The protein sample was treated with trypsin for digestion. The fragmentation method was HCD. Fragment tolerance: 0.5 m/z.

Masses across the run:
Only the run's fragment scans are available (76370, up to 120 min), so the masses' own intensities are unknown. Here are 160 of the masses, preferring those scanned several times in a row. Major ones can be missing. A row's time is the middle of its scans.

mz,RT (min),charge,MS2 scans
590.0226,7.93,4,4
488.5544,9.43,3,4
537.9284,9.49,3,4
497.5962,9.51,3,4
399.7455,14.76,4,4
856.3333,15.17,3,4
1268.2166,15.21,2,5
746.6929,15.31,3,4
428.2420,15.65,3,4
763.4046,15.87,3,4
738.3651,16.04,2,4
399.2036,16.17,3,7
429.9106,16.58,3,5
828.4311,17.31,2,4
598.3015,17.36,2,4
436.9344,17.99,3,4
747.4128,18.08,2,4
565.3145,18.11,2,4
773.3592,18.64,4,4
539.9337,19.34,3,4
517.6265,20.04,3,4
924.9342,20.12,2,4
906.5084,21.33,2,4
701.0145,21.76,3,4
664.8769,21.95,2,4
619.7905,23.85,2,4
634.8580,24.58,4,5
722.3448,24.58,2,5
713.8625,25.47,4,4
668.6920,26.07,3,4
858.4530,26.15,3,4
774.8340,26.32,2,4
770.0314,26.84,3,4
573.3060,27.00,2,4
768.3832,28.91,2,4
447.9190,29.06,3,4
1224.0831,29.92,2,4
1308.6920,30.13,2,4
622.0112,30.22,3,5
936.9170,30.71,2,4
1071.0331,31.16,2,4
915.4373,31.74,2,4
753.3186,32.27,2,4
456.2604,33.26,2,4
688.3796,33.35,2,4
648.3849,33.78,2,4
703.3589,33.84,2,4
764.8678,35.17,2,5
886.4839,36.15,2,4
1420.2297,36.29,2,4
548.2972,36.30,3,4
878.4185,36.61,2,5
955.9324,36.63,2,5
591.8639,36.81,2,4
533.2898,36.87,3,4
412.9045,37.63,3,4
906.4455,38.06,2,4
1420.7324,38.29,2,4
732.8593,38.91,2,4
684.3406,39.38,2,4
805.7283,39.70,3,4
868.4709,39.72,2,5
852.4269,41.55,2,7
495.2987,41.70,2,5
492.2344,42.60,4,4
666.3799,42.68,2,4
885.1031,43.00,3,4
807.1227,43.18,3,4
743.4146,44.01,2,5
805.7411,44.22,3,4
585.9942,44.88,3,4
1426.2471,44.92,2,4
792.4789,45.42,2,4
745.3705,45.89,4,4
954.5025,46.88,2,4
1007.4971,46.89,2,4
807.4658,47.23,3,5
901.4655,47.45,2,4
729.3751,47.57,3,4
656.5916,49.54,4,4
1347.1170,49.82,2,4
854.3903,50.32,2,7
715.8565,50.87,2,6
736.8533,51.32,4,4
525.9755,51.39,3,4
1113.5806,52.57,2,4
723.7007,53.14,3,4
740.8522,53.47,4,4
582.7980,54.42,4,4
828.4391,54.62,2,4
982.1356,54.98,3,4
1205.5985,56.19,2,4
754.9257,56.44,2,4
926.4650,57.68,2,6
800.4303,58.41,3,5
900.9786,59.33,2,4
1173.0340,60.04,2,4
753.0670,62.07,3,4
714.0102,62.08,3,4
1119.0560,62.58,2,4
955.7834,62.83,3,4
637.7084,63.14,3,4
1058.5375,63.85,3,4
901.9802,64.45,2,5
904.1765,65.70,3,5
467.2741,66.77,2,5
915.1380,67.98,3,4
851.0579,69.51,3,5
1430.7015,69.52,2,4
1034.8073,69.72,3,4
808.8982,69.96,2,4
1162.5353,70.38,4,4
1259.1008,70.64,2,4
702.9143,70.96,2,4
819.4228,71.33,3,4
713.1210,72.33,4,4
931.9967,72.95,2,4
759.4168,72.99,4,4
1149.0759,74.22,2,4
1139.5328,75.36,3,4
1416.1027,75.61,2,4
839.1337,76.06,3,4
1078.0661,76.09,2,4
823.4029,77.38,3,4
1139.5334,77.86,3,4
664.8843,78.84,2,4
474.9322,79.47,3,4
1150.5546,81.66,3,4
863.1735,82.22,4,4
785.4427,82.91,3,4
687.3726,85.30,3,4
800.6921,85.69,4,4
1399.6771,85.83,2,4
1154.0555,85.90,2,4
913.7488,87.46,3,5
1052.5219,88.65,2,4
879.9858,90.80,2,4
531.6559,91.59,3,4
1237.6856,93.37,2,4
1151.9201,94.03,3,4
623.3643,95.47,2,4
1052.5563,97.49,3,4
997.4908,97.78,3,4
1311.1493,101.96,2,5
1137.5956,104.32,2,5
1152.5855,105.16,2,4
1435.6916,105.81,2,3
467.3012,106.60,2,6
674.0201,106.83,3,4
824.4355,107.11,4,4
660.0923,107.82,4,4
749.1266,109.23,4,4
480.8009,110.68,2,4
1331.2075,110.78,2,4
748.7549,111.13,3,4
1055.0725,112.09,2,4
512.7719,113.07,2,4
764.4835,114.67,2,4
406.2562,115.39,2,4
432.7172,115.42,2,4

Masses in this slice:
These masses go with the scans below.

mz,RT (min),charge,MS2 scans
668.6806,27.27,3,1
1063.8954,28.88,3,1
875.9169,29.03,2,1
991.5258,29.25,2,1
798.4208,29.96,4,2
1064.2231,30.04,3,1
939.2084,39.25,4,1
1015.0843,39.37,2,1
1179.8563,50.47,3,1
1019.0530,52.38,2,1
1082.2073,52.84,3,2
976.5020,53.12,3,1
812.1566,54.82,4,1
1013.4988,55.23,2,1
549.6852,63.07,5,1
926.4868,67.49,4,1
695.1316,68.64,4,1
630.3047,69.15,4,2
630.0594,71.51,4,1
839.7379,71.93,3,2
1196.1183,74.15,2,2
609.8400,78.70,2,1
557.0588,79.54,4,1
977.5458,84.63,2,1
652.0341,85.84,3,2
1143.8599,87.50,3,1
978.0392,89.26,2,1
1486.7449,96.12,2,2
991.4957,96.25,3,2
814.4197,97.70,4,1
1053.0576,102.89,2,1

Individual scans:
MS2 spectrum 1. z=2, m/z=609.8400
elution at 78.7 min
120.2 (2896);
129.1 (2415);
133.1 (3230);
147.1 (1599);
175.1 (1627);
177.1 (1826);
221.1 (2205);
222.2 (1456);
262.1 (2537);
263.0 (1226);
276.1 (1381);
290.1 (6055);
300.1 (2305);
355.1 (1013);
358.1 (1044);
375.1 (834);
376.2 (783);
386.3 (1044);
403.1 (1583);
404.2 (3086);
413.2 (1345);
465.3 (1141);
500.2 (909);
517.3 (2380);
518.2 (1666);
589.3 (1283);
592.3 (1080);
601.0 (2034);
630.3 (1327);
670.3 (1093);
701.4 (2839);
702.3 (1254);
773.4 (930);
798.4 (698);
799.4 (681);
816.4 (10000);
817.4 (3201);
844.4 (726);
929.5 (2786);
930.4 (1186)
Likeliest peptide: FRAAQKNIDR (near certain)
Fragment assignments: {"175.1": "y(1)", "276.1": "a(2)", "290.1": "y(2)", "358.1": "b(3)-NH3", "375.1": "b(3)", "403.1": "y(3)", "465.3": "b(8)^2+", "500.2": "y(4)-NH3", "517.3": "y(4)", "601.0": "precursor-H2O^2+", "773.4": "y(6)", "798.4": "b(7)-H2O", "816.4": "b(7)", "817.4": "b(7) M+1", "844.4": "y(7)", "929.5": "b(8)", "930.4": "b(8) M+1"}

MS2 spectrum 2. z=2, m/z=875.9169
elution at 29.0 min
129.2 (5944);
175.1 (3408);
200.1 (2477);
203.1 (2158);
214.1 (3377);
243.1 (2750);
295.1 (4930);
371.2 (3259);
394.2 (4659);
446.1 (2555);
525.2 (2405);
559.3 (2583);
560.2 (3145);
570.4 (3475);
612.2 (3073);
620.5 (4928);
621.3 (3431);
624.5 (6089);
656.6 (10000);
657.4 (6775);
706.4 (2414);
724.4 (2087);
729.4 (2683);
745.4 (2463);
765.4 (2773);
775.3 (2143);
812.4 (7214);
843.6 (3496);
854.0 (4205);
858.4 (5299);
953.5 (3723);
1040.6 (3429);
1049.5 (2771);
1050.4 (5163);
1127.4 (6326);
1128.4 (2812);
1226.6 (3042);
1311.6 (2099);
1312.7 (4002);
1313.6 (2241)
Likeliest peptide: FM[Oxidation]VMVSSN[Deamidated]GGQQHIAK (toss-up) / FM[Oxidation]VMVSSNGGQQ[Deamidated]HIAK (long shot) / FM[Oxidation]VMVSSNGGQ[Deamidated]QHIAK (long shot)
The fragments leave the site open.
Fragment assignments for the first candidate: {"129.2": "y(1)-H2O", "200.1": "y(2)-H2O", "295.1": "b(2)", "394.2": "b(3)", "525.2": "b(4)", "706.4": "y(6)-H2O", "724.4": "y(6)", "953.5": "y(9)", "1040.6": "y(10)", "1127.4": "y(11)", "1128.4": "y(11) M+1", "1226.6": "y(12)"}

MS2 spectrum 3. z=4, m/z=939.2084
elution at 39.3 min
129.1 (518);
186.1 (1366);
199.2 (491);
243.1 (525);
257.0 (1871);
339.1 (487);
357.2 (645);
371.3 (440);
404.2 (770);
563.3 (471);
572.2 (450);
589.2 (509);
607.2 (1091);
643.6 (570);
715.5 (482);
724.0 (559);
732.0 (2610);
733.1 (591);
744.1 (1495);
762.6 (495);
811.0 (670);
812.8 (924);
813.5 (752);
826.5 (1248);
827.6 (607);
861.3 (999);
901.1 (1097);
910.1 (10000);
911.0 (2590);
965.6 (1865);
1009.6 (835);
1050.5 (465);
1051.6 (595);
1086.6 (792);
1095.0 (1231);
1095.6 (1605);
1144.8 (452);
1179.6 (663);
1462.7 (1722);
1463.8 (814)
Likeliest peptide: NAAFGQSGGANSDSNSVGNAQPTSAPSVESHPVLEKLK with an M+1 precursor (likely) / NAAFGQSGGANSDSNSVGN[Deamidated]AQPTSAPSVESHPVLEKLK (long shot)
Deamidation and a 13C precursor both add about 1 Da.
Fragment assignments for the first candidate: {"186.1": "b(2)", "243.1": "y(2)-NH3", "257.0": "b(3)", "371.3": "y(3)-NH3", "404.2": "b(4)", "572.2": "b(6)-NH3", "589.2": "b(6)", "732.0": "y(13)^2+", "811.0": "y(15)^2+", "826.5": "y(7)", "827.6": "y(7) M+1", "861.3": "b(10)", "910.1": "y(17)^2+", "1009.6": "y(19)^2+", "1050.5": "y(9)", "1095.0": "y(21)^2+", "1144.8": "y(22)^2+", "1179.6": "y(10)", "1462.7": "y(13)", "1463.8": "y(13) M+1"}

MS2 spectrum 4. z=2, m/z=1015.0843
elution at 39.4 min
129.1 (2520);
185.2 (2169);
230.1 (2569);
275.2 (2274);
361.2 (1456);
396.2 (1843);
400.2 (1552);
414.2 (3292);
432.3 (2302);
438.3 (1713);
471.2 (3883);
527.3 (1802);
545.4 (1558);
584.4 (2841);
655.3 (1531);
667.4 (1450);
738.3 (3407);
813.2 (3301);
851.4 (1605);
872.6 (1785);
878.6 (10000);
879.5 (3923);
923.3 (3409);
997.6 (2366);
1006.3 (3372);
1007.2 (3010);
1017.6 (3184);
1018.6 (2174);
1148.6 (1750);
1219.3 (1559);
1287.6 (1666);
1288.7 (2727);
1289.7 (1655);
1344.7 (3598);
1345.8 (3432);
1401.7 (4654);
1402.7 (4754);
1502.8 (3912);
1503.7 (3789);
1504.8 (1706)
Likeliest peptide: LATQLTGPVMPIRNVYKK (near certain)
Fragment assignments: {"129.1": "y(1)-H2O", "185.2": "b(2)", "275.2": "y(2)", "396.2": "b(4)-H2O", "414.2": "b(4)", "438.3": "y(3)", "527.3": "b(5)", "667.4": "b(7)-H2O", "872.6": "y(15)^2+", "923.3": "y(16)^2+", "1006.3": "precursor-H2O^2+", "1017.6": "y(8)", "1018.6": "y(8) M+1", "1148.6": "y(9)", "1344.7": "y(11)", "1345.8": "y(11) M+1", "1401.7": "y(12)", "1402.7": "y(12) M+1", "1502.8": "y(13)", "1503.7": "y(13) M+1"}

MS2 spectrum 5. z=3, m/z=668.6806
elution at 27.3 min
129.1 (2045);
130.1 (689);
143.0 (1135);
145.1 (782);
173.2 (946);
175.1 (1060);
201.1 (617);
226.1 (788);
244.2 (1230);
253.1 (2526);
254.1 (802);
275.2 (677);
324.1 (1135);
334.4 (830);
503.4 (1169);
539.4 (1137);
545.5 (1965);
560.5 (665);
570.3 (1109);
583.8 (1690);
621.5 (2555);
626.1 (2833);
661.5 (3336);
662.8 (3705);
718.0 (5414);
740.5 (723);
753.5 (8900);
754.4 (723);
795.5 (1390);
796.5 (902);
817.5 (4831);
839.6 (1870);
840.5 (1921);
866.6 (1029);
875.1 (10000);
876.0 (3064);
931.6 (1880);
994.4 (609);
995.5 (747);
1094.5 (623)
Likeliest peptide: AAIDKALSNNMTRDTLNR (near certain)
Fragment assignments: {"143.0": "b(2)", "145.1": "y(2)^2+", "175.1": "y(1)", "503.4": "y(4)", "545.5": "y(14)^3+", "570.3": "b(6)", "583.8": "y(15)^3+", "621.5": "y(16)^3+", "661.5": "y(11)^2+", "662.8": "precursor-H2O^3+", "718.0": "y(12)^2+", "753.5": "y(13)^2+", "817.5": "y(14)^2+", "875.1": "y(15)^2+", "931.6": "y(16)^2+"}

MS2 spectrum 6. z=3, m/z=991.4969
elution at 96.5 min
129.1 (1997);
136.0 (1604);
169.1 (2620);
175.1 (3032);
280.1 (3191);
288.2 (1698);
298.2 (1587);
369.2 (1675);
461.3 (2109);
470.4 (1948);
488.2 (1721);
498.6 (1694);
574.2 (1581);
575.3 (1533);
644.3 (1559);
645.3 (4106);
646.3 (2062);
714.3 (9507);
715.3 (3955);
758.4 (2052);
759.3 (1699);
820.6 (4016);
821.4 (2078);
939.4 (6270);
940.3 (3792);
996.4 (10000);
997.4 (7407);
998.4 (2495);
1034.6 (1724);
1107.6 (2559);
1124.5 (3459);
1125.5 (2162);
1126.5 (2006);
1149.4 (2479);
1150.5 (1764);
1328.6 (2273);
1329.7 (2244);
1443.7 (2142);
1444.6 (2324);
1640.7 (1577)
Likeliest peptide: AIPTVYLFQN[Deamidated]GQPVDGFQGPQPEEAIR (toss-up) / AIPTVYLFQNGQPVDGFQ[Deamidated]GPQPEEAIR (long shot) / AIPTVYLFQNGQ[Deamidated]PVDGFQGPQPEEAIR (long shot) / AIPTVYLFQ[Deamidated]NGQPVDGFQGPQPEEAIR (long shot)
The fragments leave the site open.
Fragment assignments for the first candidate: {"136.0": "Imm-Y", "175.1": "y(1)", "288.2": "y(2)", "470.4": "y(8)^2+", "488.2": "y(4)", "498.6": "y(9)^2+", "645.3": "b(6)", "646.3": "b(6) M+1", "714.3": "y(6)", "715.3": "y(6) M+1", "758.4": "b(7)", "820.6": "y(15)^2+", "939.4": "y(8)", "940.3": "y(8) M+1", "996.4": "y(9)", "997.4": "y(9) M+1", "1034.6": "y(19)^2+", "1124.5": "y(10)", "1125.5": "y(10) M+1", "1328.6": "y(12)", "1329.7": "y(12) M+1", "1443.7": "y(13)", "1444.6": "y(13) M+1"}

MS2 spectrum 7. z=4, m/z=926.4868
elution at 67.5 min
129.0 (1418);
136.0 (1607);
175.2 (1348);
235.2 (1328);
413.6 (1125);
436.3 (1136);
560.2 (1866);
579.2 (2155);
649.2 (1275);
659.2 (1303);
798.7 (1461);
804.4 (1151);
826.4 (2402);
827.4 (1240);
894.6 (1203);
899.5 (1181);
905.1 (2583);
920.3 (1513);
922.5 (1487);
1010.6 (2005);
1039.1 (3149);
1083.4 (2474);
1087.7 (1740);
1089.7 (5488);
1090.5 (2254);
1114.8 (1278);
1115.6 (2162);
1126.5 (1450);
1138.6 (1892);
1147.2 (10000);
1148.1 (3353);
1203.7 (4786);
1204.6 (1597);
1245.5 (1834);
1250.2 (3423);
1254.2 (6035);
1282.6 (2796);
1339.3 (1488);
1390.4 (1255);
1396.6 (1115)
Likeliest peptide: IRQNASGVVTGLTIDTGNNQQVLFTRQPDGSFIR (very likely)
Fragment assignments: {"175.2": "y(1)", "413.6": "b(8)^2+", "579.2": "y(5)", "649.2": "b(13)^2+", "826.4": "b(8)", "827.4": "b(8) M+1", "899.5": "b(18)^2+", "1010.6": "y(17)^2+", "1039.1": "y(18)^2+", "1083.4": "b(11)", "1089.7": "y(19)^2+", "1147.2": "y(20)^2+", "1203.7": "y(21)^2+", "1254.2": "y(22)^2+", "1339.3": "y(24)^2+"}

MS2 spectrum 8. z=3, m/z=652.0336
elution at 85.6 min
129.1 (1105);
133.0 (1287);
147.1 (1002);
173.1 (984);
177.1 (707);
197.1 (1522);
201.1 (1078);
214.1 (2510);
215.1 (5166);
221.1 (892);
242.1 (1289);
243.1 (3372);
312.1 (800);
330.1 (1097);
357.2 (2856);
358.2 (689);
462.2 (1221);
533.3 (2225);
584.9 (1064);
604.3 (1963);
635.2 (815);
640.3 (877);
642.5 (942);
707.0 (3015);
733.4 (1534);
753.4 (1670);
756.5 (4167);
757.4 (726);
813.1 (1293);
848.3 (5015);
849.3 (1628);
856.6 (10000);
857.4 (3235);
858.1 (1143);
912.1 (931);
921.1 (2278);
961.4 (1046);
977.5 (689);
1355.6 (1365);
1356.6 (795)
Likeliest peptide: LESLVEDLVNRSIEPLK (near certain)
Fragment assignments: {"129.1": "y(1)-H2O", "147.1": "y(1)", "215.1": "a(2)", "242.1": "y(2)-H2O", "243.1": "b(2)", "312.1": "b(3)-H2O", "330.1": "b(3)", "357.2": "y(3)", "358.2": "y(3) M+1", "584.9": "y(10)^2+", "635.2": "b(11)^2+", "642.5": "y(11)^2+", "707.0": "y(12)^2+", "756.5": "y(13)^2+", "813.1": "y(14)^2+", "848.3": "b(15)^2+", "856.6": "y(15)^2+", "912.1": "y(16)-H2O^2+", "921.1": "y(16)^2+", "1355.6": "b(12)", "1356.6": "b(12) M+1"}

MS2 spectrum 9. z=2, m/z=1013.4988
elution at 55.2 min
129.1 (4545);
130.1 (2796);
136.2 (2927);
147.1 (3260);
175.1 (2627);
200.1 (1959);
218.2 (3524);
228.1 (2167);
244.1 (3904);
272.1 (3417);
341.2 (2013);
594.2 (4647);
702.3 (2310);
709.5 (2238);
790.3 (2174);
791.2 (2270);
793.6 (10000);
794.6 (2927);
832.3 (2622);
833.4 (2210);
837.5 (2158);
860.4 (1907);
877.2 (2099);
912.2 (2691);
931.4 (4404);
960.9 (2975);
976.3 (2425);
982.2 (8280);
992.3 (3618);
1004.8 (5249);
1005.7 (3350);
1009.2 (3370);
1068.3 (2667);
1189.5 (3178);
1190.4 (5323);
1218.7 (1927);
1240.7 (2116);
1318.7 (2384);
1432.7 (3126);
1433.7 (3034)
Likeliest peptide: RDYGVQLVEEGADTFQAK (very likely)
Fragment assignments: {"129.1": "a(1)", "136.2": "Imm-Y", "147.1": "y(1)", "200.1": "y(2)-H2O", "218.2": "y(2)", "244.1": "a(2)", "272.1": "b(2)", "594.2": "y(5)", "702.3": "b(6)-NH3", "709.5": "y(13)-H2O^2+ or y(6)", "832.3": "b(7)", "837.5": "y(8)", "931.4": "b(8)", "1004.8": "precursor-H2O^2+", "1189.5": "b(10)", "1432.7": "b(13)", "1433.7": "b(13) M+1"}

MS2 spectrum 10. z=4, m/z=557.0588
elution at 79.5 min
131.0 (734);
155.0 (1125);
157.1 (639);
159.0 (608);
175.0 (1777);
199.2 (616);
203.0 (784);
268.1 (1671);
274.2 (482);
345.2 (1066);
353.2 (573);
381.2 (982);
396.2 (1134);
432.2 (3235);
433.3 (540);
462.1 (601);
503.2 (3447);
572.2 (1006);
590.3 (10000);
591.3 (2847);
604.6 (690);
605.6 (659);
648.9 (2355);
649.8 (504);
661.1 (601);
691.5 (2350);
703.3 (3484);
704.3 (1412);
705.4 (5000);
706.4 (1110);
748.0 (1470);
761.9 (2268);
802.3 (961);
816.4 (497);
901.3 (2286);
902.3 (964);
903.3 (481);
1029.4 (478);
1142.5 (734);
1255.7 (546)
Likeliest peptide: SDMMSHLVKIPGIIISASAVR (near certain)
Fragment assignments: {"157.1": "y(1)-H2O", "175.0": "y(1)", "203.0": "b(2)", "274.2": "y(2)", "345.2": "y(3) or b(6)^2+", "432.2": "y(4)", "433.3": "y(4) M+1", "503.2": "y(5)", "572.2": "b(10)^2+ or y(6)-H2O", "590.3": "y(6)", "591.3": "y(6) M+1", "648.9": "b(12)^2+", "703.3": "y(7)", "704.3": "y(7) M+1", "705.4": "b(13)^2+", "761.9": "b(14)^2+", "802.3": "b(7)", "816.4": "y(8)", "901.3": "b(8)", "902.3": "b(8) M+1", "1029.4": "b(9)", "1142.5": "b(10)"}

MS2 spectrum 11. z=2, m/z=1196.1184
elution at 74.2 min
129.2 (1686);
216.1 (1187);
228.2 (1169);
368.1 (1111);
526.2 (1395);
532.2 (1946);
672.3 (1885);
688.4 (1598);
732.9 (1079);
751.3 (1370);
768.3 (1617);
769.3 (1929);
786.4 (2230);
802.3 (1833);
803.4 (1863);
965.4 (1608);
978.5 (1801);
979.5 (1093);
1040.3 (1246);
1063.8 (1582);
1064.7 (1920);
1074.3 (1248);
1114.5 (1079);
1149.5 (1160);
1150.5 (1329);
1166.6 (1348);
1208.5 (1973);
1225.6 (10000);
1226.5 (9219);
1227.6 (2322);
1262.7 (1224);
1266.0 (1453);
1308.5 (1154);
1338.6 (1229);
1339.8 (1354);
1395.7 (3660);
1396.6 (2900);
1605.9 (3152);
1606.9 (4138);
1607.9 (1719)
Likeliest peptide: SAGLGSAGANPLGLPYYNGVGTVQK (very likely)
Fragment assignments: {"216.1": "b(3)", "368.1": "b(5)-H2O", "526.2": "b(7)-H2O", "532.2": "y(5)", "672.3": "b(9)", "688.4": "y(7)", "768.3": "b(10)-H2O", "769.3": "b(10)-NH3", "786.4": "b(10)", "802.3": "y(8)", "803.4": "y(15)^2+", "965.4": "y(9)", "978.5": "b(12)-H2O", "1149.5": "b(14)-NH3", "1166.6": "b(14)", "1208.5": "y(11)-NH3", "1225.6": "y(11)", "1226.5": "y(11) M+1", "1338.6": "y(12)", "1395.7": "y(13)", "1396.6": "y(13) M+1", "1605.9": "y(15)"}

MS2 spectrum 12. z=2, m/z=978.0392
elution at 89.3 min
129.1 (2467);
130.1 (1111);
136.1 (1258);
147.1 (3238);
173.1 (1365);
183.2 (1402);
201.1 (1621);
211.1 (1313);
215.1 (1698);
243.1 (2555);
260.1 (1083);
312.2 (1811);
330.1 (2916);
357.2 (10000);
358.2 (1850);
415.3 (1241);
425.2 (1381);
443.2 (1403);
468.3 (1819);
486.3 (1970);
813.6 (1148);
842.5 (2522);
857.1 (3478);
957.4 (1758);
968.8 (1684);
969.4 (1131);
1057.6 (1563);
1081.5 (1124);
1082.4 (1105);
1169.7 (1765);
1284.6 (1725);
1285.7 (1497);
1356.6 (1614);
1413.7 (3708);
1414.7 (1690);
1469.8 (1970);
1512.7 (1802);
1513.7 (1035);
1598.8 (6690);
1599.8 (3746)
Compared with scan 8, this peptide measures about 0.98 Da heavier. The peaks in common include scan 8's b(2), b(3), y(1) and y(3).
Likeliest peptide: LESLVEDLVN[Deamidated]RSIEPLK (near certain)
Fragment assignments: {"129.1": "y(1)-H2O", "147.1": "y(1)", "215.1": "a(2)", "243.1": "b(2)", "260.1": "y(2)", "312.2": "b(3)-H2O", "330.1": "b(3)", "357.2": "y(3)", "358.2": "y(3) M+1", "415.3": "a(4)", "425.2": "b(4)-H2O", "443.2": "b(4)", "468.3": "y(4)-H2O", "486.3": "y(4)", "813.6": "y(14)^2+", "842.5": "y(7)", "857.1": "y(15)^2+", "957.4": "y(8)", "968.8": "precursor-H2O^2+", "1169.7": "y(10)", "1284.6": "y(11)", "1285.7": "y(11) M+1", "1356.6": "b(12)", "1413.7": "y(12)", "1414.7": "y(12) M+1", "1469.8": "b(13)", "1512.7": "y(13)", "1513.7": "y(13) M+1", "1598.8": "b(14)", "1599.8": "b(14) M+1"}

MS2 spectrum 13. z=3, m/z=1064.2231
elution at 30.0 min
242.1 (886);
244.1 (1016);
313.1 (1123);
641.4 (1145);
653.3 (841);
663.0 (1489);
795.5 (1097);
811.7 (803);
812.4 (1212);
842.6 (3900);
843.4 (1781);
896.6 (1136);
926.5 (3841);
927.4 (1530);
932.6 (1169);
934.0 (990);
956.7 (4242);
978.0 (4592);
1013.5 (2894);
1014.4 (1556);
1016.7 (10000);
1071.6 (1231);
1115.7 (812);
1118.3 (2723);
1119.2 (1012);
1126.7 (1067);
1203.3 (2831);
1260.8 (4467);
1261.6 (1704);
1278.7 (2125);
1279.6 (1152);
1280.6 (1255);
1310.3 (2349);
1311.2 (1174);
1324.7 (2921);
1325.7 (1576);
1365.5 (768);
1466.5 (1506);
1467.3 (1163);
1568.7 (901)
Likeliest peptide: ASTPSQVN[Deamidated]GITGAKSPAPSNPTLSPSTPAKTPK (likely) / ASTPSQVNGITGAKSPAPSN[Deamidated]PTLSPSTPAKTPK (long shot)
The fragments leave the site open.
Fragment assignments for the first candidate: {"242.1": "b(3)-H2O", "244.1": "y(2)", "641.4": "y(6)", "653.3": "b(7)-H2O", "663.0": "y(13)^2+", "812.4": "y(8)-NH3 or y(16)^2+", "926.5": "y(9)", "927.4": "y(9) M+1", "934.0": "b(20)^2+", "978.0": "y(30)^3+", "1013.5": "y(10)", "1014.4": "y(10) M+1", "1118.3": "y(23)^2+", "1126.7": "y(11)", "1203.3": "y(25)^2+", "1260.8": "y(26)^2+", "1310.3": "y(27)^2+", "1324.7": "y(13)", "1325.7": "y(13) M+1", "1466.5": "y(30)^2+", "1568.7": "b(17)"}

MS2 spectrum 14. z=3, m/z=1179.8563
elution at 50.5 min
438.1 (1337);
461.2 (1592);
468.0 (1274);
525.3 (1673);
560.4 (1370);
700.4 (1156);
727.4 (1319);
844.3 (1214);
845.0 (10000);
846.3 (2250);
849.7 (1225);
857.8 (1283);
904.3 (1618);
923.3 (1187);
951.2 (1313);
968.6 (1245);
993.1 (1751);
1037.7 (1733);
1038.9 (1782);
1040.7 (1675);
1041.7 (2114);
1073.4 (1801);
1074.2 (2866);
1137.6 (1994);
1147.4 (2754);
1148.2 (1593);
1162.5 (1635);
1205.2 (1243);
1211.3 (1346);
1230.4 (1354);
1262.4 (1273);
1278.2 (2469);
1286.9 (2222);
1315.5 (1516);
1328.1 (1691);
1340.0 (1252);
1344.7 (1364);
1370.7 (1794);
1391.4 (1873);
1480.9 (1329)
Likeliest peptide: no reliable match

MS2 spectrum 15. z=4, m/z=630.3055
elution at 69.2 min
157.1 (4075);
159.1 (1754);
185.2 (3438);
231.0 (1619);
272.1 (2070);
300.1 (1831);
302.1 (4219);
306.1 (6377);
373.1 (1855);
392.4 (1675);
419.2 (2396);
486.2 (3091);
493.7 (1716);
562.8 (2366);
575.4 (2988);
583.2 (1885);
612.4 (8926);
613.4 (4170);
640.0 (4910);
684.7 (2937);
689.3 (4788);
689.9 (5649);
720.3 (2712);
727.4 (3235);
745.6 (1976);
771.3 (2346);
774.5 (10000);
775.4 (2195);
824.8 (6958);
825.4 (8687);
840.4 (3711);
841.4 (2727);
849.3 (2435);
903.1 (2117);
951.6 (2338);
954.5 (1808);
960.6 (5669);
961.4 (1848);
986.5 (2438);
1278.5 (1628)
Likeliest peptide: LADDALN[Deamidated]GVTGLVEYHEHFNRF (very likely)
Fragment assignments: {"157.1": "a(2)", "185.2": "b(2)", "272.1": "a(3)", "300.1": "b(3)", "419.2": "y(3)-NH3", "486.2": "b(5)", "493.7": "y(7)^2+", "575.4": "y(8)^2+", "583.2": "y(4)", "720.3": "y(5)", "745.6": "y(11)^2+", "771.3": "b(8)", "774.5": "y(12)^2+", "825.4": "y(13)^2+", "849.3": "y(6)", "903.1": "y(15)^2+", "951.6": "y(16)-H2O^2+", "960.6": "y(16)^2+", "986.5": "y(7)", "1278.5": "y(9)"}

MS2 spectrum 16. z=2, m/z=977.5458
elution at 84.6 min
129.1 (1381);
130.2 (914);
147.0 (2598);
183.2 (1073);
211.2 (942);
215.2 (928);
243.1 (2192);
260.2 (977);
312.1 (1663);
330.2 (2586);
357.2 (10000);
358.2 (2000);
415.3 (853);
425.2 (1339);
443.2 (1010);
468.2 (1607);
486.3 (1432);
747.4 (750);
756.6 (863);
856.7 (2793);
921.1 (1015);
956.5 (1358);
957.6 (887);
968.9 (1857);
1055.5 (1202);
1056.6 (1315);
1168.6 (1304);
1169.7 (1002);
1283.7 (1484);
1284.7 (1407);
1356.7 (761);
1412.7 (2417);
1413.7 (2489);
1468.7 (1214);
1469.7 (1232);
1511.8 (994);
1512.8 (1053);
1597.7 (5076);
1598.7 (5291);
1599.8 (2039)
The same neutral mass as scan 8, in a different charge state. The peaks in common include scan 8's b(3), y(1), y(3), y(13)^2+, y(15)^2+ and y(16)^2+.
Likeliest peptide: LESLVEDLVNRSIEPLK (near certain)
Fragment assignments: {"129.1": "y(1)-H2O", "147.0": "y(1)", "215.2": "a(2)", "243.1": "b(2) or y(2)-NH3", "260.2": "y(2)", "312.1": "b(3)-H2O", "330.2": "b(3)", "357.2": "y(3)", "358.2": "y(3) M+1", "425.2": "b(4)-H2O", "443.2": "b(4)", "468.2": "y(4)-H2O", "486.3": "y(4)", "747.4": "y(13)-H2O^2+", "756.6": "y(13)^2+", "856.7": "y(15)^2+", "921.1": "y(16)^2+", "956.5": "y(8)", "957.6": "y(8) M+1", "1055.5": "y(9)", "1168.6": "y(10)", "1169.7": "y(10) M+1", "1283.7": "y(11)", "1284.7": "y(11) M+1", "1412.7": "y(12)", "1413.7": "y(12) M+1", "1468.7": "b(13)", "1469.7": "b(13) M+1", "1511.8": "y(13)", "1512.8": "y(13) M+1", "1597.7": "b(14)", "1598.7": "b(14) M+1"}

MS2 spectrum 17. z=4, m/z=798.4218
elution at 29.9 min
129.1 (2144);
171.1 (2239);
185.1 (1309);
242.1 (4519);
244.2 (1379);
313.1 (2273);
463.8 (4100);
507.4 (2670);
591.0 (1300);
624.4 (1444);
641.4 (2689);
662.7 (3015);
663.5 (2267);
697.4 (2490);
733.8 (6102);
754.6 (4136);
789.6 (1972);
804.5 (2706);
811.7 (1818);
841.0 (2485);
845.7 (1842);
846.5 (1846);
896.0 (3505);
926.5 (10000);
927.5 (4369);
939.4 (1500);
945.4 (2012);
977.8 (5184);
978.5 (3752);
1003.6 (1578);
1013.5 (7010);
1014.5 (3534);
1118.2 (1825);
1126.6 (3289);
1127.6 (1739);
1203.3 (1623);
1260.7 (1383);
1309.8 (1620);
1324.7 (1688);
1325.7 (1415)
Likeliest peptide: ASTPSQVN[Deamidated]GITGAKSPAPSNPTLSPSTPAKTPK (very likely)
Fragment assignments: {"129.1": "y(1)-H2O", "242.1": "b(3)-H2O", "244.2": "y(2)", "463.8": "y(9)^2+", "507.4": "y(10)^2+", "624.4": "y(6)-NH3", "641.4": "y(6)", "662.7": "y(13)^2+", "811.7": "y(16)^2+", "841.0": "y(26)^3+", "896.0": "y(18)^2+", "926.5": "y(9)", "927.5": "y(9) M+1", "939.4": "y(19)^2+ or b(10)-NH3", "977.8": "y(30)^3+", "1003.6": "y(20)^2+", "1013.5": "y(10)", "1014.5": "y(10) M+1", "1118.2": "y(23)^2+", "1126.6": "y(11)", "1127.6": "y(11) M+1", "1203.3": "y(25)^2+", "1260.7": "y(26)^2+", "1324.7": "y(13)", "1325.7": "y(13) M+1"}

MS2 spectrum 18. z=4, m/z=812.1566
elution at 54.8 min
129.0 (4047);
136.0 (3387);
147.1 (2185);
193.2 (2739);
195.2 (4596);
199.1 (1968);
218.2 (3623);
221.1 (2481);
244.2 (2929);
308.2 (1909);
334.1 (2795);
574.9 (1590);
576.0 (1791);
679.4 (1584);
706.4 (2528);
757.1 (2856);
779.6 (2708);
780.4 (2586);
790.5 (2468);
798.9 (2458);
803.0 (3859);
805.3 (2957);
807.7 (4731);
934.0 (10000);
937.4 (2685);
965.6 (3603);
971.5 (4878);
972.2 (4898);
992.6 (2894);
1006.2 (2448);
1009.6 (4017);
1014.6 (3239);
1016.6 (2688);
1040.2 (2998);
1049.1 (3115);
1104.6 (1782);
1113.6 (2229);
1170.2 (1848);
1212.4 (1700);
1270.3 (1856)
Likeliest peptide: GHLTLAIAELESGDDHSAQAVHTTVSQSLEK with an M+1 precursor (very likely)
Fragment assignments: {"129.0": "y(1)-H2O", "147.1": "y(1)", "195.2": "b(2)", "308.2": "b(3)", "574.9": "b(11)^2+", "706.4": "b(7)", "790.5": "y(7)", "807.7": "precursor-H2O^4+", "992.6": "y(9)", "1040.2": "y(20)-H2O^2+", "1049.1": "y(20)^2+", "1104.6": "y(21)-H2O^2+", "1113.6": "y(21)^2+", "1170.2": "y(22)^2+", "1270.3": "y(24)^2+"}

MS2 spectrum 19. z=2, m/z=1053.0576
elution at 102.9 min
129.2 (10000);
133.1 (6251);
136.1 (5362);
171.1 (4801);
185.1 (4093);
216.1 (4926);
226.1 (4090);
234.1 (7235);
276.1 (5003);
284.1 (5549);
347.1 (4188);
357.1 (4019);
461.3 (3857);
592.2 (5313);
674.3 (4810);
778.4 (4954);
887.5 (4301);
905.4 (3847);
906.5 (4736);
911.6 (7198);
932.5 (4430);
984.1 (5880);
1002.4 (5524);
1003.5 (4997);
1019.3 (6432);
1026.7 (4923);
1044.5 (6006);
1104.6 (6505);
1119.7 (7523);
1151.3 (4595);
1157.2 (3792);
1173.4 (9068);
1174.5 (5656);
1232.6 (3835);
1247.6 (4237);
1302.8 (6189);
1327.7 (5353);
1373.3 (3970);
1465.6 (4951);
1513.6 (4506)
Likeliest peptide: IGIFQDLVDRVAGEMNLSK (near certain)
Fragment assignments: {"129.2": "y(1)-H2O", "171.1": "b(2)", "234.1": "y(2)", "284.1": "b(3)", "347.1": "y(3)", "461.3": "y(4)", "592.2": "y(5)", "674.3": "b(6)", "778.4": "y(7)", "911.6": "y(16)^2+", "1104.6": "y(10)", "1327.7": "b(12)", "1513.6": "b(14)"}

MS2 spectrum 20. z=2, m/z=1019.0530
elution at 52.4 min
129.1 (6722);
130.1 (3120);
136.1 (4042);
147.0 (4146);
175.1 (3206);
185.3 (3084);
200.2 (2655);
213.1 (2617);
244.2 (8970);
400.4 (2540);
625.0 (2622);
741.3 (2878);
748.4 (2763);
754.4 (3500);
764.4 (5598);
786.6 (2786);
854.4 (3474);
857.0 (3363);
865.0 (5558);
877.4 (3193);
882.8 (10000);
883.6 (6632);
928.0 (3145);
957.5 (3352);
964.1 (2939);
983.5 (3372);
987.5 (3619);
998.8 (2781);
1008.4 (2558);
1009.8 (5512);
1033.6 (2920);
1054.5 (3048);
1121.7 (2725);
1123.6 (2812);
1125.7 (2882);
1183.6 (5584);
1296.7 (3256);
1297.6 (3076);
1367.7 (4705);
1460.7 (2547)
Likeliest peptide: VIEEAKALAEHGIVFGEPK (near certain)
Fragment assignments: {"129.1": "y(1)-H2O", "147.0": "y(1)", "213.1": "b(2)", "244.2": "y(2)", "625.0": "b(12)^2+", "741.3": "b(7)", "748.4": "y(14)^2+", "854.4": "b(8)", "983.5": "y(9)", "1009.8": "precursor-H2O^2+", "1054.5": "b(10)", "1183.6": "y(11)", "1296.7": "y(12)", "1297.6": "y(12) M+1", "1367.7": "y(13)", "1460.7": "b(14)"}

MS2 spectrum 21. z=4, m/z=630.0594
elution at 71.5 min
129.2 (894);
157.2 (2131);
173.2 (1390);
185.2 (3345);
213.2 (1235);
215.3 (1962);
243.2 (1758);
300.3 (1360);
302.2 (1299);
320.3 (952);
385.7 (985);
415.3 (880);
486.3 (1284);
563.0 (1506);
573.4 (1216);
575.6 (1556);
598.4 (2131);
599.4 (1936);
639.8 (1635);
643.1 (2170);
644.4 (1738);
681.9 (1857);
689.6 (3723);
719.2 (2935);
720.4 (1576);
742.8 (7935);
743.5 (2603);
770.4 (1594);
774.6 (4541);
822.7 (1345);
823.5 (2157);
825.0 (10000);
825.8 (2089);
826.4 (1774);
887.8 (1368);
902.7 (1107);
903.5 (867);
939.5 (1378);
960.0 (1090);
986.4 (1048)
Compared with scan 15, the neutral mass is about 0.98 Da lighter. Shared peaks include that scan's b(2), b(3), b(5), y(7), y(8)^2+, y(12)^2+ and y(13)^2+.
Likeliest peptide: LADDALNGVTGLVEYHEHFNRF (near certain)
Fragment assignments: {"157.2": "a(2)", "185.2": "b(2)", "300.3": "b(3)", "415.3": "b(4)", "486.3": "b(5)", "575.6": "y(8)^2+", "689.6": "y(10)^2+", "770.4": "b(8)", "774.6": "y(12)^2+", "825.0": "y(13)^2+", "960.0": "y(16)^2+", "986.4": "y(7)"}

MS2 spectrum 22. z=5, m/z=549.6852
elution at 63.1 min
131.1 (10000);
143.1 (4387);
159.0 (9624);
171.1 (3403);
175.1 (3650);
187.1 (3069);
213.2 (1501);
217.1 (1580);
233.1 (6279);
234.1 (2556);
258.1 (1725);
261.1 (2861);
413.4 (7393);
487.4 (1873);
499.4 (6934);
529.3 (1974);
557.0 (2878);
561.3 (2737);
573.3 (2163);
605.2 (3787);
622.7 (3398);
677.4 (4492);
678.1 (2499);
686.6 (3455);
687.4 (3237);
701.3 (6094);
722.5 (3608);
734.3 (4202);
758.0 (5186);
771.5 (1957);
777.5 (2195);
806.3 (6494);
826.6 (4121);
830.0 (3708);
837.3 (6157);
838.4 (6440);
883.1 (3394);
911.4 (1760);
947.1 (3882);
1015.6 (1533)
Likeliest peptide: SAVASEVAHQLHAAFLDGDFLHPRR (near certain)
Fragment assignments: {"131.1": "a(2)", "159.0": "b(2)", "175.1": "y(1)", "258.1": "b(3)", "413.4": "y(6)^2+", "499.4": "y(8)^2+", "557.0": "y(9)^2+", "677.4": "y(17)^3+", "701.3": "y(18)^3+", "722.5": "y(12)^2+", "734.3": "y(19)^3+", "758.0": "y(13)^2+", "777.5": "y(20)^3+", "806.3": "y(21)^3+", "826.6": "y(14)^2+", "830.0": "y(22)^3+", "883.1": "y(15)^2+", "947.1": "y(16)^2+", "1015.6": "y(17)^2+"}

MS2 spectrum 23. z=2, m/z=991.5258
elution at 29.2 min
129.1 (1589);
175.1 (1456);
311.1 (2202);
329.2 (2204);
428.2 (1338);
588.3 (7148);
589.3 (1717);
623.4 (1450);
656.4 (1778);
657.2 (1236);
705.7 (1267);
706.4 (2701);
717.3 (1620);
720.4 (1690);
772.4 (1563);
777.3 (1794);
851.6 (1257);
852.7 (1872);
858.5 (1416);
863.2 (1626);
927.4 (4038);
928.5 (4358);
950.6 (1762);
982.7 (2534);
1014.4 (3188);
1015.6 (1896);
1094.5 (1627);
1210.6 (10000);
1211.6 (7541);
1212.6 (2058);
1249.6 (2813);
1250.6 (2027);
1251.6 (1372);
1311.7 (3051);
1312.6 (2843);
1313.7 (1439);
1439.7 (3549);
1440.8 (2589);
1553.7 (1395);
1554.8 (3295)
Likeliest peptide: LSQVN[Deamidated]GATPVSPIEPESKK (near certain)
Fragment assignments: {"129.1": "y(1)-H2O", "311.1": "b(3)-H2O", "329.2": "b(3)", "428.2": "b(4)", "588.3": "y(5)", "589.3": "y(5) M+1", "656.4": "y(12)^2+", "717.3": "y(6)", "720.4": "y(14)^2+", "772.4": "b(8)", "927.4": "y(8)", "950.6": "b(10)-H2O", "982.7": "precursor-H2O^2+", "1014.4": "y(9)", "1015.6": "y(9) M+1", "1210.6": "y(11)", "1211.6": "y(11) M+1", "1311.7": "y(12)", "1312.6": "y(12) M+1", "1439.7": "y(14)", "1440.8": "y(14) M+1", "1554.8": "y(15)"}

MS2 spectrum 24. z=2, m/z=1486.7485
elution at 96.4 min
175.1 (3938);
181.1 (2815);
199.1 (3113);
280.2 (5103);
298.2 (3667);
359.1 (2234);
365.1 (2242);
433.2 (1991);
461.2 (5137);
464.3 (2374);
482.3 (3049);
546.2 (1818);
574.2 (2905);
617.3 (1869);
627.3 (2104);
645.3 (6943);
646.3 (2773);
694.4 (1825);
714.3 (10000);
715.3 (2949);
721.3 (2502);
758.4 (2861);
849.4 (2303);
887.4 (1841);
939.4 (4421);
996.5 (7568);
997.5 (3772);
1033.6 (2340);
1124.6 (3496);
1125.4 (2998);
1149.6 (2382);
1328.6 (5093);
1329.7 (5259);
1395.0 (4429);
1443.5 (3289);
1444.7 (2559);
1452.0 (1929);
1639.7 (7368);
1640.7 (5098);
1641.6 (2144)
Likeliest peptide: AIPTVYLFQNGQPVDGFQGPQPEEAIR with an M+1 precursor (toss-up) / AIPTVYLFQN[Deamidated]GQPVDGFQGPQPEEAIR (long shot) / AIPTVYLFQNGQPVDGFQ[Deamidated]GPQPEEAIR (long shot)
Fragment assignments for the first candidate: {"175.1": "y(1)", "359.1": "y(3)", "365.1": "b(4)-H2O", "464.3": "b(5)-H2O", "482.3": "b(5)", "617.3": "y(5) or a(6)", "627.3": "b(6)-H2O", "645.3": "b(6)", "646.3": "b(6) M+1", "714.3": "y(6)", "715.3": "y(6) M+1", "758.4": "b(7)", "887.4": "b(8)-H2O", "939.4": "y(8)", "996.5": "y(9)", "997.5": "y(9) M+1", "1033.6": "b(9)", "1124.6": "y(10)", "1125.4": "y(10) M+1", "1328.6": "y(12)", "1329.7": "y(12) M+1", "1443.5": "y(13)", "1639.7": "y(15)", "1640.7": "y(15) M+1"}

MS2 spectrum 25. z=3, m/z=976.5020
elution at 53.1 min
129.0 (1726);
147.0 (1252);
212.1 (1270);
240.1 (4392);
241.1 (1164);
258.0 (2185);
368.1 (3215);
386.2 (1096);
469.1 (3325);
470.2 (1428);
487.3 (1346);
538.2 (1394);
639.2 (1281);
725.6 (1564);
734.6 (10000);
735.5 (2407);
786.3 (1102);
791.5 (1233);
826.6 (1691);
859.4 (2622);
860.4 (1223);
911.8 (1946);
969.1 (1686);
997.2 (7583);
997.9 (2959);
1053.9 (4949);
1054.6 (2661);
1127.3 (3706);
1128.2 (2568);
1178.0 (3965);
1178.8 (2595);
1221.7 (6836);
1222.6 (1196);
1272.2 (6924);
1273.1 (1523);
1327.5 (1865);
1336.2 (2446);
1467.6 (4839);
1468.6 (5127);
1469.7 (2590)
Likeliest peptide: EQQTSTFLGNGIAIPHGTTDTRDQVLK (near certain)
Fragment assignments: {"129.0": "y(1)-H2O", "147.0": "y(1)", "240.1": "b(2)-H2O", "258.0": "b(2)", "368.1": "b(3)-H2O", "386.2": "b(3)", "469.1": "b(4)-H2O or y(4)-H2O", "487.3": "y(4) or b(4)", "538.2": "y(9)^2+", "725.6": "y(13)-H2O^2+", "734.6": "y(13)^2+", "826.6": "y(15)^2+", "859.4": "y(7)", "860.4": "y(7) M+1", "911.8": "y(17)^2+", "997.2": "y(19)^2+", "1053.9": "y(20)^2+", "1127.3": "y(21)^2+", "1178.0": "y(22)^2+", "1336.2": "y(25)^2+", "1467.6": "y(13)", "1468.6": "y(13) M+1"}

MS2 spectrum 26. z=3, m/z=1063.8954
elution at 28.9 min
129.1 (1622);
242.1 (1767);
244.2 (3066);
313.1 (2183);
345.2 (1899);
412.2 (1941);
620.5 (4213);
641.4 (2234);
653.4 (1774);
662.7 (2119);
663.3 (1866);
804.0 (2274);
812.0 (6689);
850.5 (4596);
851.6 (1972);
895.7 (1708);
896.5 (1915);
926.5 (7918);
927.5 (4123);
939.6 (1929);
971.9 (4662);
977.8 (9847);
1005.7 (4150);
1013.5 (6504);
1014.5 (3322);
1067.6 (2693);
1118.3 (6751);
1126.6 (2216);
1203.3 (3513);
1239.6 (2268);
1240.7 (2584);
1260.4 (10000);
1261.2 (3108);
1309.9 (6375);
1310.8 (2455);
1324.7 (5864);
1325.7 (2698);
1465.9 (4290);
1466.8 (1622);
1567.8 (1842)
Against scan 17, the neutral mass is about 0.99 Da lighter. Shared peaks include scan 17's y(11), y(13), y(16)^2+, y(18)^2+, y(23)^2+, y(25)^2+, y(26)^2+ and y(30)^3+.
Likeliest peptide: ASTPSQVNGITGAKSPAPSNPTLSPSTPAKTPK (near certain)
Fragment assignments: {"129.1": "y(1)-H2O", "242.1": "b(3)-H2O", "244.2": "y(2)", "345.2": "y(3)", "641.4": "y(6)", "663.3": "y(13)^2+ or y(20)-H2O^3+", "812.0": "y(16)^2+", "895.7": "y(18)^2+", "926.5": "y(9)", "927.5": "y(9) M+1", "939.6": "y(19)^2+", "977.8": "y(30)^3+", "1013.5": "y(10)", "1014.5": "y(10) M+1", "1067.6": "y(22)^2+", "1118.3": "y(23)^2+", "1126.6": "y(11)", "1203.3": "y(25)^2+", "1260.4": "y(26)^2+", "1309.9": "y(27)^2+", "1324.7": "y(13)", "1325.7": "y(13) M+1", "1465.9": "y(30)^2+", "1567.8": "b(17)"}

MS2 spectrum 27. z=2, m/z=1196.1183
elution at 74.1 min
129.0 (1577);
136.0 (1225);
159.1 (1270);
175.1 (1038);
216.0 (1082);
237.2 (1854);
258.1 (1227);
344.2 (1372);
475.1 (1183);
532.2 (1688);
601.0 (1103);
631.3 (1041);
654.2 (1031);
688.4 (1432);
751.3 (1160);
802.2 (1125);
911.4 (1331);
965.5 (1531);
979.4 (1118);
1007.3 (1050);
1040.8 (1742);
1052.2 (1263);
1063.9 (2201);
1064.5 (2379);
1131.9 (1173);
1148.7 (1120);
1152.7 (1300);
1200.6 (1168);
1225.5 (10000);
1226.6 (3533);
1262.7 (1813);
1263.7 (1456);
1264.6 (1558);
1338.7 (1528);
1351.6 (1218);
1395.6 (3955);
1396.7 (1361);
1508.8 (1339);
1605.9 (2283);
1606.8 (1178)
Same precursor as scan 11 and at about the same time. Shared peaks include that scan's y(5), y(7), y(8), y(9), y(11), y(12), y(13) and y(15).
Likeliest peptide: SAGLGSAGANPLGLPYYNGVGTVQK (near certain)
Fragment assignments: {"129.0": "y(1)-H2O", "136.0": "Imm-Y", "159.1": "b(2)", "216.0": "b(3)", "258.1": "y(2)-NH3", "475.1": "y(4)", "532.2": "y(5)", "601.0": "b(8)", "631.3": "y(6)", "654.2": "b(9)-H2O", "688.4": "y(7)", "802.2": "y(8)", "965.5": "y(9)", "979.4": "b(12)-NH3", "1148.7": "b(14)-H2O", "1152.7": "y(24)^2+", "1225.5": "y(11)", "1226.6": "y(11) M+1", "1338.7": "y(12)", "1395.6": "y(13)", "1396.7": "y(13) M+1", "1508.8": "y(14)", "1605.9": "y(15)", "1606.8": "y(15) M+1"}

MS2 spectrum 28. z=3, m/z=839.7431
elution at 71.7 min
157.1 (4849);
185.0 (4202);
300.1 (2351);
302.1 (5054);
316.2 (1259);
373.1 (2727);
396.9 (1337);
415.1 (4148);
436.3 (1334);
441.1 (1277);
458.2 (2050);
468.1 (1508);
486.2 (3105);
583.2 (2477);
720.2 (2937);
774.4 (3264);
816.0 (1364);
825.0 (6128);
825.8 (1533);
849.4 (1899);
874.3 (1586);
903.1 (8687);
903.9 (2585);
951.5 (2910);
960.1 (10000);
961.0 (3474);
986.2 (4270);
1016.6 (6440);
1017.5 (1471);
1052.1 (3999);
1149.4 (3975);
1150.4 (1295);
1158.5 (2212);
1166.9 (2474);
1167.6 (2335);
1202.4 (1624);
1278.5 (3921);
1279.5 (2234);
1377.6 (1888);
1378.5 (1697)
Same neutral mass as scan 21, in a different charge state and at about the same time. Shared peaks include that scan's b(2), b(3), b(4), b(5), y(7), y(12)^2+, y(13)^2+ and y(16)^2+.
Likeliest peptide: LADDALNGVTGLVEYHEHFNRF (near certain)
Fragment assignments: {"157.1": "a(2)", "185.0": "b(2)", "300.1": "b(3)", "415.1": "b(4)", "436.3": "y(3)", "458.2": "a(5)", "468.1": "b(5)-H2O", "486.2": "b(5)", "583.2": "y(4)", "720.2": "y(5)", "774.4": "y(12)^2+", "816.0": "y(13)-H2O^2+", "825.0": "y(13)^2+", "849.4": "y(6)", "874.3": "y(14)^2+", "903.1": "y(15)^2+", "960.1": "y(16)^2+", "986.2": "y(7)", "1016.6": "y(17)^2+", "1052.1": "y(18)^2+", "1149.4": "y(8)", "1150.4": "y(8) M+1", "1158.5": "y(20)-NH3^2+ or y(20)-H2O^2+", "1166.9": "y(20)^2+", "1202.4": "y(21)^2+", "1278.5": "y(9)", "1279.5": "y(9) M+1", "1377.6": "y(10)", "1378.5": "y(10) M+1"}

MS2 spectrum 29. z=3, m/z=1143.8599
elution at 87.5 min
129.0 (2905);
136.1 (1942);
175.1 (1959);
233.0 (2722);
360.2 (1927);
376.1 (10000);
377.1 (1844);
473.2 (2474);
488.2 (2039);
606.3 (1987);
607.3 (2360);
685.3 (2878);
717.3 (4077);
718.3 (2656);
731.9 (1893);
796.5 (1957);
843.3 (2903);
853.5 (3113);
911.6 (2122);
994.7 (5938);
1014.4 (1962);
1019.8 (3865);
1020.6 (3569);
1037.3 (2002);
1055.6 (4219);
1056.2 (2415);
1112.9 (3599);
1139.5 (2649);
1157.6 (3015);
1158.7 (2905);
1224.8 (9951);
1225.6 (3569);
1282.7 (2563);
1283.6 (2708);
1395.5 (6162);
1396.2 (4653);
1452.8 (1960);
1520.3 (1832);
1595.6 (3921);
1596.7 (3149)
Likeliest peptide: YTPYDPEDPGQETN[Deamidated]VSMSFIWQSAPDIGRK (likely) / YTPYDPEDPGQETNVSMSFIWQ[Deamidated]SAPDIGRK (long shot) / YTPYDPEDPGQETNVSMSFIWQSAPDIGRK with an M+1 precursor (long shot) / YTPYDPEDPGQ[Deamidated]ETNVSMSFIWQSAPDIGRK (long shot)
Fragment assignments for the first candidate: {"129.0": "y(1)-H2O", "136.1": "Imm-Y", "360.2": "y(3)", "473.2": "y(4)", "685.3": "y(6)", "843.3": "y(8)", "911.6": "y(16)^2+", "1019.8": "y(18)^2+", "1056.2": "y(28)^3+", "1157.6": "y(10)", "1224.8": "y(22)^2+", "1282.7": "y(23)^2+", "1395.5": "y(25)^2+"}

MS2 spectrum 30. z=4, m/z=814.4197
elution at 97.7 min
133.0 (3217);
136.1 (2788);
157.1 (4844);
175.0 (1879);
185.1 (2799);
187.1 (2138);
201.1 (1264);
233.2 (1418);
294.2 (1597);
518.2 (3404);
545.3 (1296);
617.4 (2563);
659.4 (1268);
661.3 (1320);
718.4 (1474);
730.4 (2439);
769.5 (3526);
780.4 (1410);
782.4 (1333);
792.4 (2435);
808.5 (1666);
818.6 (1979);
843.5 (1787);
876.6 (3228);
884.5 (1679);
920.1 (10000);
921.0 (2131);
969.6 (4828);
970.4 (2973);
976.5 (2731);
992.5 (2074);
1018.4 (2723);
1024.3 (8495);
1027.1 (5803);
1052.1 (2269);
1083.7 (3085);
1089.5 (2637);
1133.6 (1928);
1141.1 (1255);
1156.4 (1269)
Likeliest peptide: AIYTQRNELLDVSDVSETINSIREDVFK (very likely)
Fragment assignments: {"136.1": "Imm-Y", "157.1": "a(2)", "185.1": "b(2)", "294.2": "y(2)", "545.3": "b(9)^2+", "659.4": "b(11)^2+", "661.3": "y(11)^2+", "769.5": "y(13)^2+", "876.6": "y(15)^2+", "920.1": "y(16)^2+", "969.6": "y(17)^2+", "976.5": "b(8)", "1024.3": "y(26)^3+", "1027.1": "y(18)^2+", "1083.7": "y(19)^2+", "1089.5": "b(9)"}

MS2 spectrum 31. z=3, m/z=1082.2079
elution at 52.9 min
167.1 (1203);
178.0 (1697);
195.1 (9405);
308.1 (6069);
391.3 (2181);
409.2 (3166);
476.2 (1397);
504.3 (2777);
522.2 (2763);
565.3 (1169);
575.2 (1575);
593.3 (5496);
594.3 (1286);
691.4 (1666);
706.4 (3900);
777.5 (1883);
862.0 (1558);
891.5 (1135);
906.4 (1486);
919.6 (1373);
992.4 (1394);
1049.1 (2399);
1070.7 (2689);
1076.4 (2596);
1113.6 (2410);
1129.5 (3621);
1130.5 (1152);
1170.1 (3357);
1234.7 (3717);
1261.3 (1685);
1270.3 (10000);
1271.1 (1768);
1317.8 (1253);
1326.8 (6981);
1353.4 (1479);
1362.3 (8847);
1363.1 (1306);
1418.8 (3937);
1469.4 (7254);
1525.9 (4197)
Likeliest peptide: GHLTLAIAELESGDDHSAQAVHTTVSQSLEK (near certain)
Fragment assignments: {"167.1": "a(2)", "178.0": "b(2)-NH3", "195.1": "b(2)", "308.1": "b(3)", "391.3": "b(4)-H2O", "409.2": "b(4)", "476.2": "y(4)", "504.3": "b(5)-H2O", "522.2": "b(5)", "565.3": "a(6) or y(10)^2+", "593.3": "b(6)", "594.3": "b(6) M+1", "691.4": "y(6)", "706.4": "b(7)", "777.5": "b(8)", "862.0": "y(16)^2+", "891.5": "y(8)", "906.4": "b(9)", "919.6": "y(17)^2+", "992.4": "y(9)", "1049.1": "y(20)^2+", "1076.4": "precursor-H2O^3+", "1113.6": "y(21)^2+", "1129.5": "y(10)", "1130.5": "y(10) M+1", "1170.1": "y(22)^2+", "1234.7": "y(23)^2+", "1261.3": "y(24)-H2O^2+", "1270.3": "y(24)^2+", "1317.8": "y(25)-H2O^2+", "1326.8": "y(25)^2+", "1353.4": "y(26)-H2O^2+", "1362.3": "y(26)^2+", "1418.8": "y(27)^2+", "1469.4": "y(28)^2+", "1525.9": "y(29)^2+"}

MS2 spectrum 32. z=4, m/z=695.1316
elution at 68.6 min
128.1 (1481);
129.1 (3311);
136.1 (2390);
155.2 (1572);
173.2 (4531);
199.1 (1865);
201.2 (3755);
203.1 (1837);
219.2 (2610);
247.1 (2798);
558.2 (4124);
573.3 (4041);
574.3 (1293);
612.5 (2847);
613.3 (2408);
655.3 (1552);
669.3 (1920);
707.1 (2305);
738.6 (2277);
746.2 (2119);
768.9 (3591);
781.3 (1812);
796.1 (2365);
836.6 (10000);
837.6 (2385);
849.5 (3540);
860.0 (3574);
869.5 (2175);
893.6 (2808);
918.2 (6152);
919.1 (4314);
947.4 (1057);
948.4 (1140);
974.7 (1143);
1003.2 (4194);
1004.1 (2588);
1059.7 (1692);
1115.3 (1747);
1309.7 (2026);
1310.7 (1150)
Likeliest peptide: VTGSEGELGIYPGHAPLLTAIKPGMIR (very likely)
Fragment assignments: {"136.1": "Imm-Y", "173.2": "a(2)", "201.2": "b(2)", "558.2": "y(16)^3+", "573.3": "y(5)", "574.3": "y(5) M+1", "612.5": "y(17)^3+", "669.3": "y(19)^3+", "707.1": "y(20)^3+", "768.9": "y(22)^3+", "836.6": "y(16)^2+", "860.0": "y(25)^3+", "893.6": "y(26)^3+", "918.2": "y(17)^2+", "947.4": "b(19)^2+", "974.7": "y(18)^2+", "1003.2": "y(19)^2+", "1059.7": "y(20)^2+", "1115.3": "y(21)-H2O^2+", "1309.7": "y(12)", "1310.7": "y(12) M+1"}

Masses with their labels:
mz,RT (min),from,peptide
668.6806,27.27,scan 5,AAIDKALSNNMTRDTLNR
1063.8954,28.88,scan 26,ASTPSQVNGITGAKSPAPSNPTLSPSTPAKTPK
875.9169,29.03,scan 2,FM[Oxidation]VMVSSN[Deamidated]GGQQHIAK (uncertain)
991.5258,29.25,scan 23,LSQVN[Deamidated]GATPVSPIEPESKK
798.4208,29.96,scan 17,ASTPSQVN[Deamidated]GITGAKSPAPSNPTLSPSTPAKTPK
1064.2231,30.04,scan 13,ASTPSQVN[Deamidated]GITGAKSPAPSNPTLSPSTPAKTPK (site uncertain)
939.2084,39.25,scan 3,NAAFGQSGGANSDSNSVGNAQPTSAPSVESHPVLEKLK with an M+1 precursor (uncertain)
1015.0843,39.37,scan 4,LATQLTGPVMPIRNVYKK
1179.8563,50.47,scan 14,no label
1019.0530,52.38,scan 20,VIEEAKALAEHGIVFGEPK
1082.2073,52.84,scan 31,GHLTLAIAELESGDDHSAQAVHTTVSQSLEK
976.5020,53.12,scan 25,EQQTSTFLGNGIAIPHGTTDTRDQVLK
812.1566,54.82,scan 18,GHLTLAIAELESGDDHSAQAVHTTVSQSLEK with an M+1 precursor
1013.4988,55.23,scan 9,RDYGVQLVEEGADTFQAK
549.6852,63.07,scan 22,SAVASEVAHQLHAAFLDGDFLHPRR
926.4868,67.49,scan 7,IRQNASGVVTGLTIDTGNNQQVLFTRQPDGSFIR
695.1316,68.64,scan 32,VTGSEGELGIYPGHAPLLTAIKPGMIR
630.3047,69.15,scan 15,LADDALN[Deamidated]GVTGLVEYHEHFNRF
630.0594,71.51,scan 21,LADDALNGVTGLVEYHEHFNRF
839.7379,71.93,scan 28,LADDALNGVTGLVEYHEHFNRF
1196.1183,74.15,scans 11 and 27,SAGLGSAGANPLGLPYYNGVGTVQK
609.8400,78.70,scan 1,FRAAQKNIDR
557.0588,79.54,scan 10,SDMMSHLVKIPGIIISASAVR
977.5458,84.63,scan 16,LESLVEDLVNRSIEPLK
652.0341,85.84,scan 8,LESLVEDLVNRSIEPLK
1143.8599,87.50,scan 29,YTPYDPEDPGQETN[Deamidated]VSMSFIWQSAPDIGRK (modification uncertain)
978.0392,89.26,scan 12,LESLVEDLVN[Deamidated]RSIEPLK
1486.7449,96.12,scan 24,AIPTVYLFQNGQPVDGFQGPQPEEAIR with an M+1 precursor (modification uncertain)
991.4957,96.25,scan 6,AIPTVYLFQN[Deamidated]GQPVDGFQGPQPEEAIR (site uncertain)
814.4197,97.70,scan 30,AIYTQRNELLDVSDVSETINSIREDVFK
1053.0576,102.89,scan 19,IGIFQDLVDRVAGEMNLSK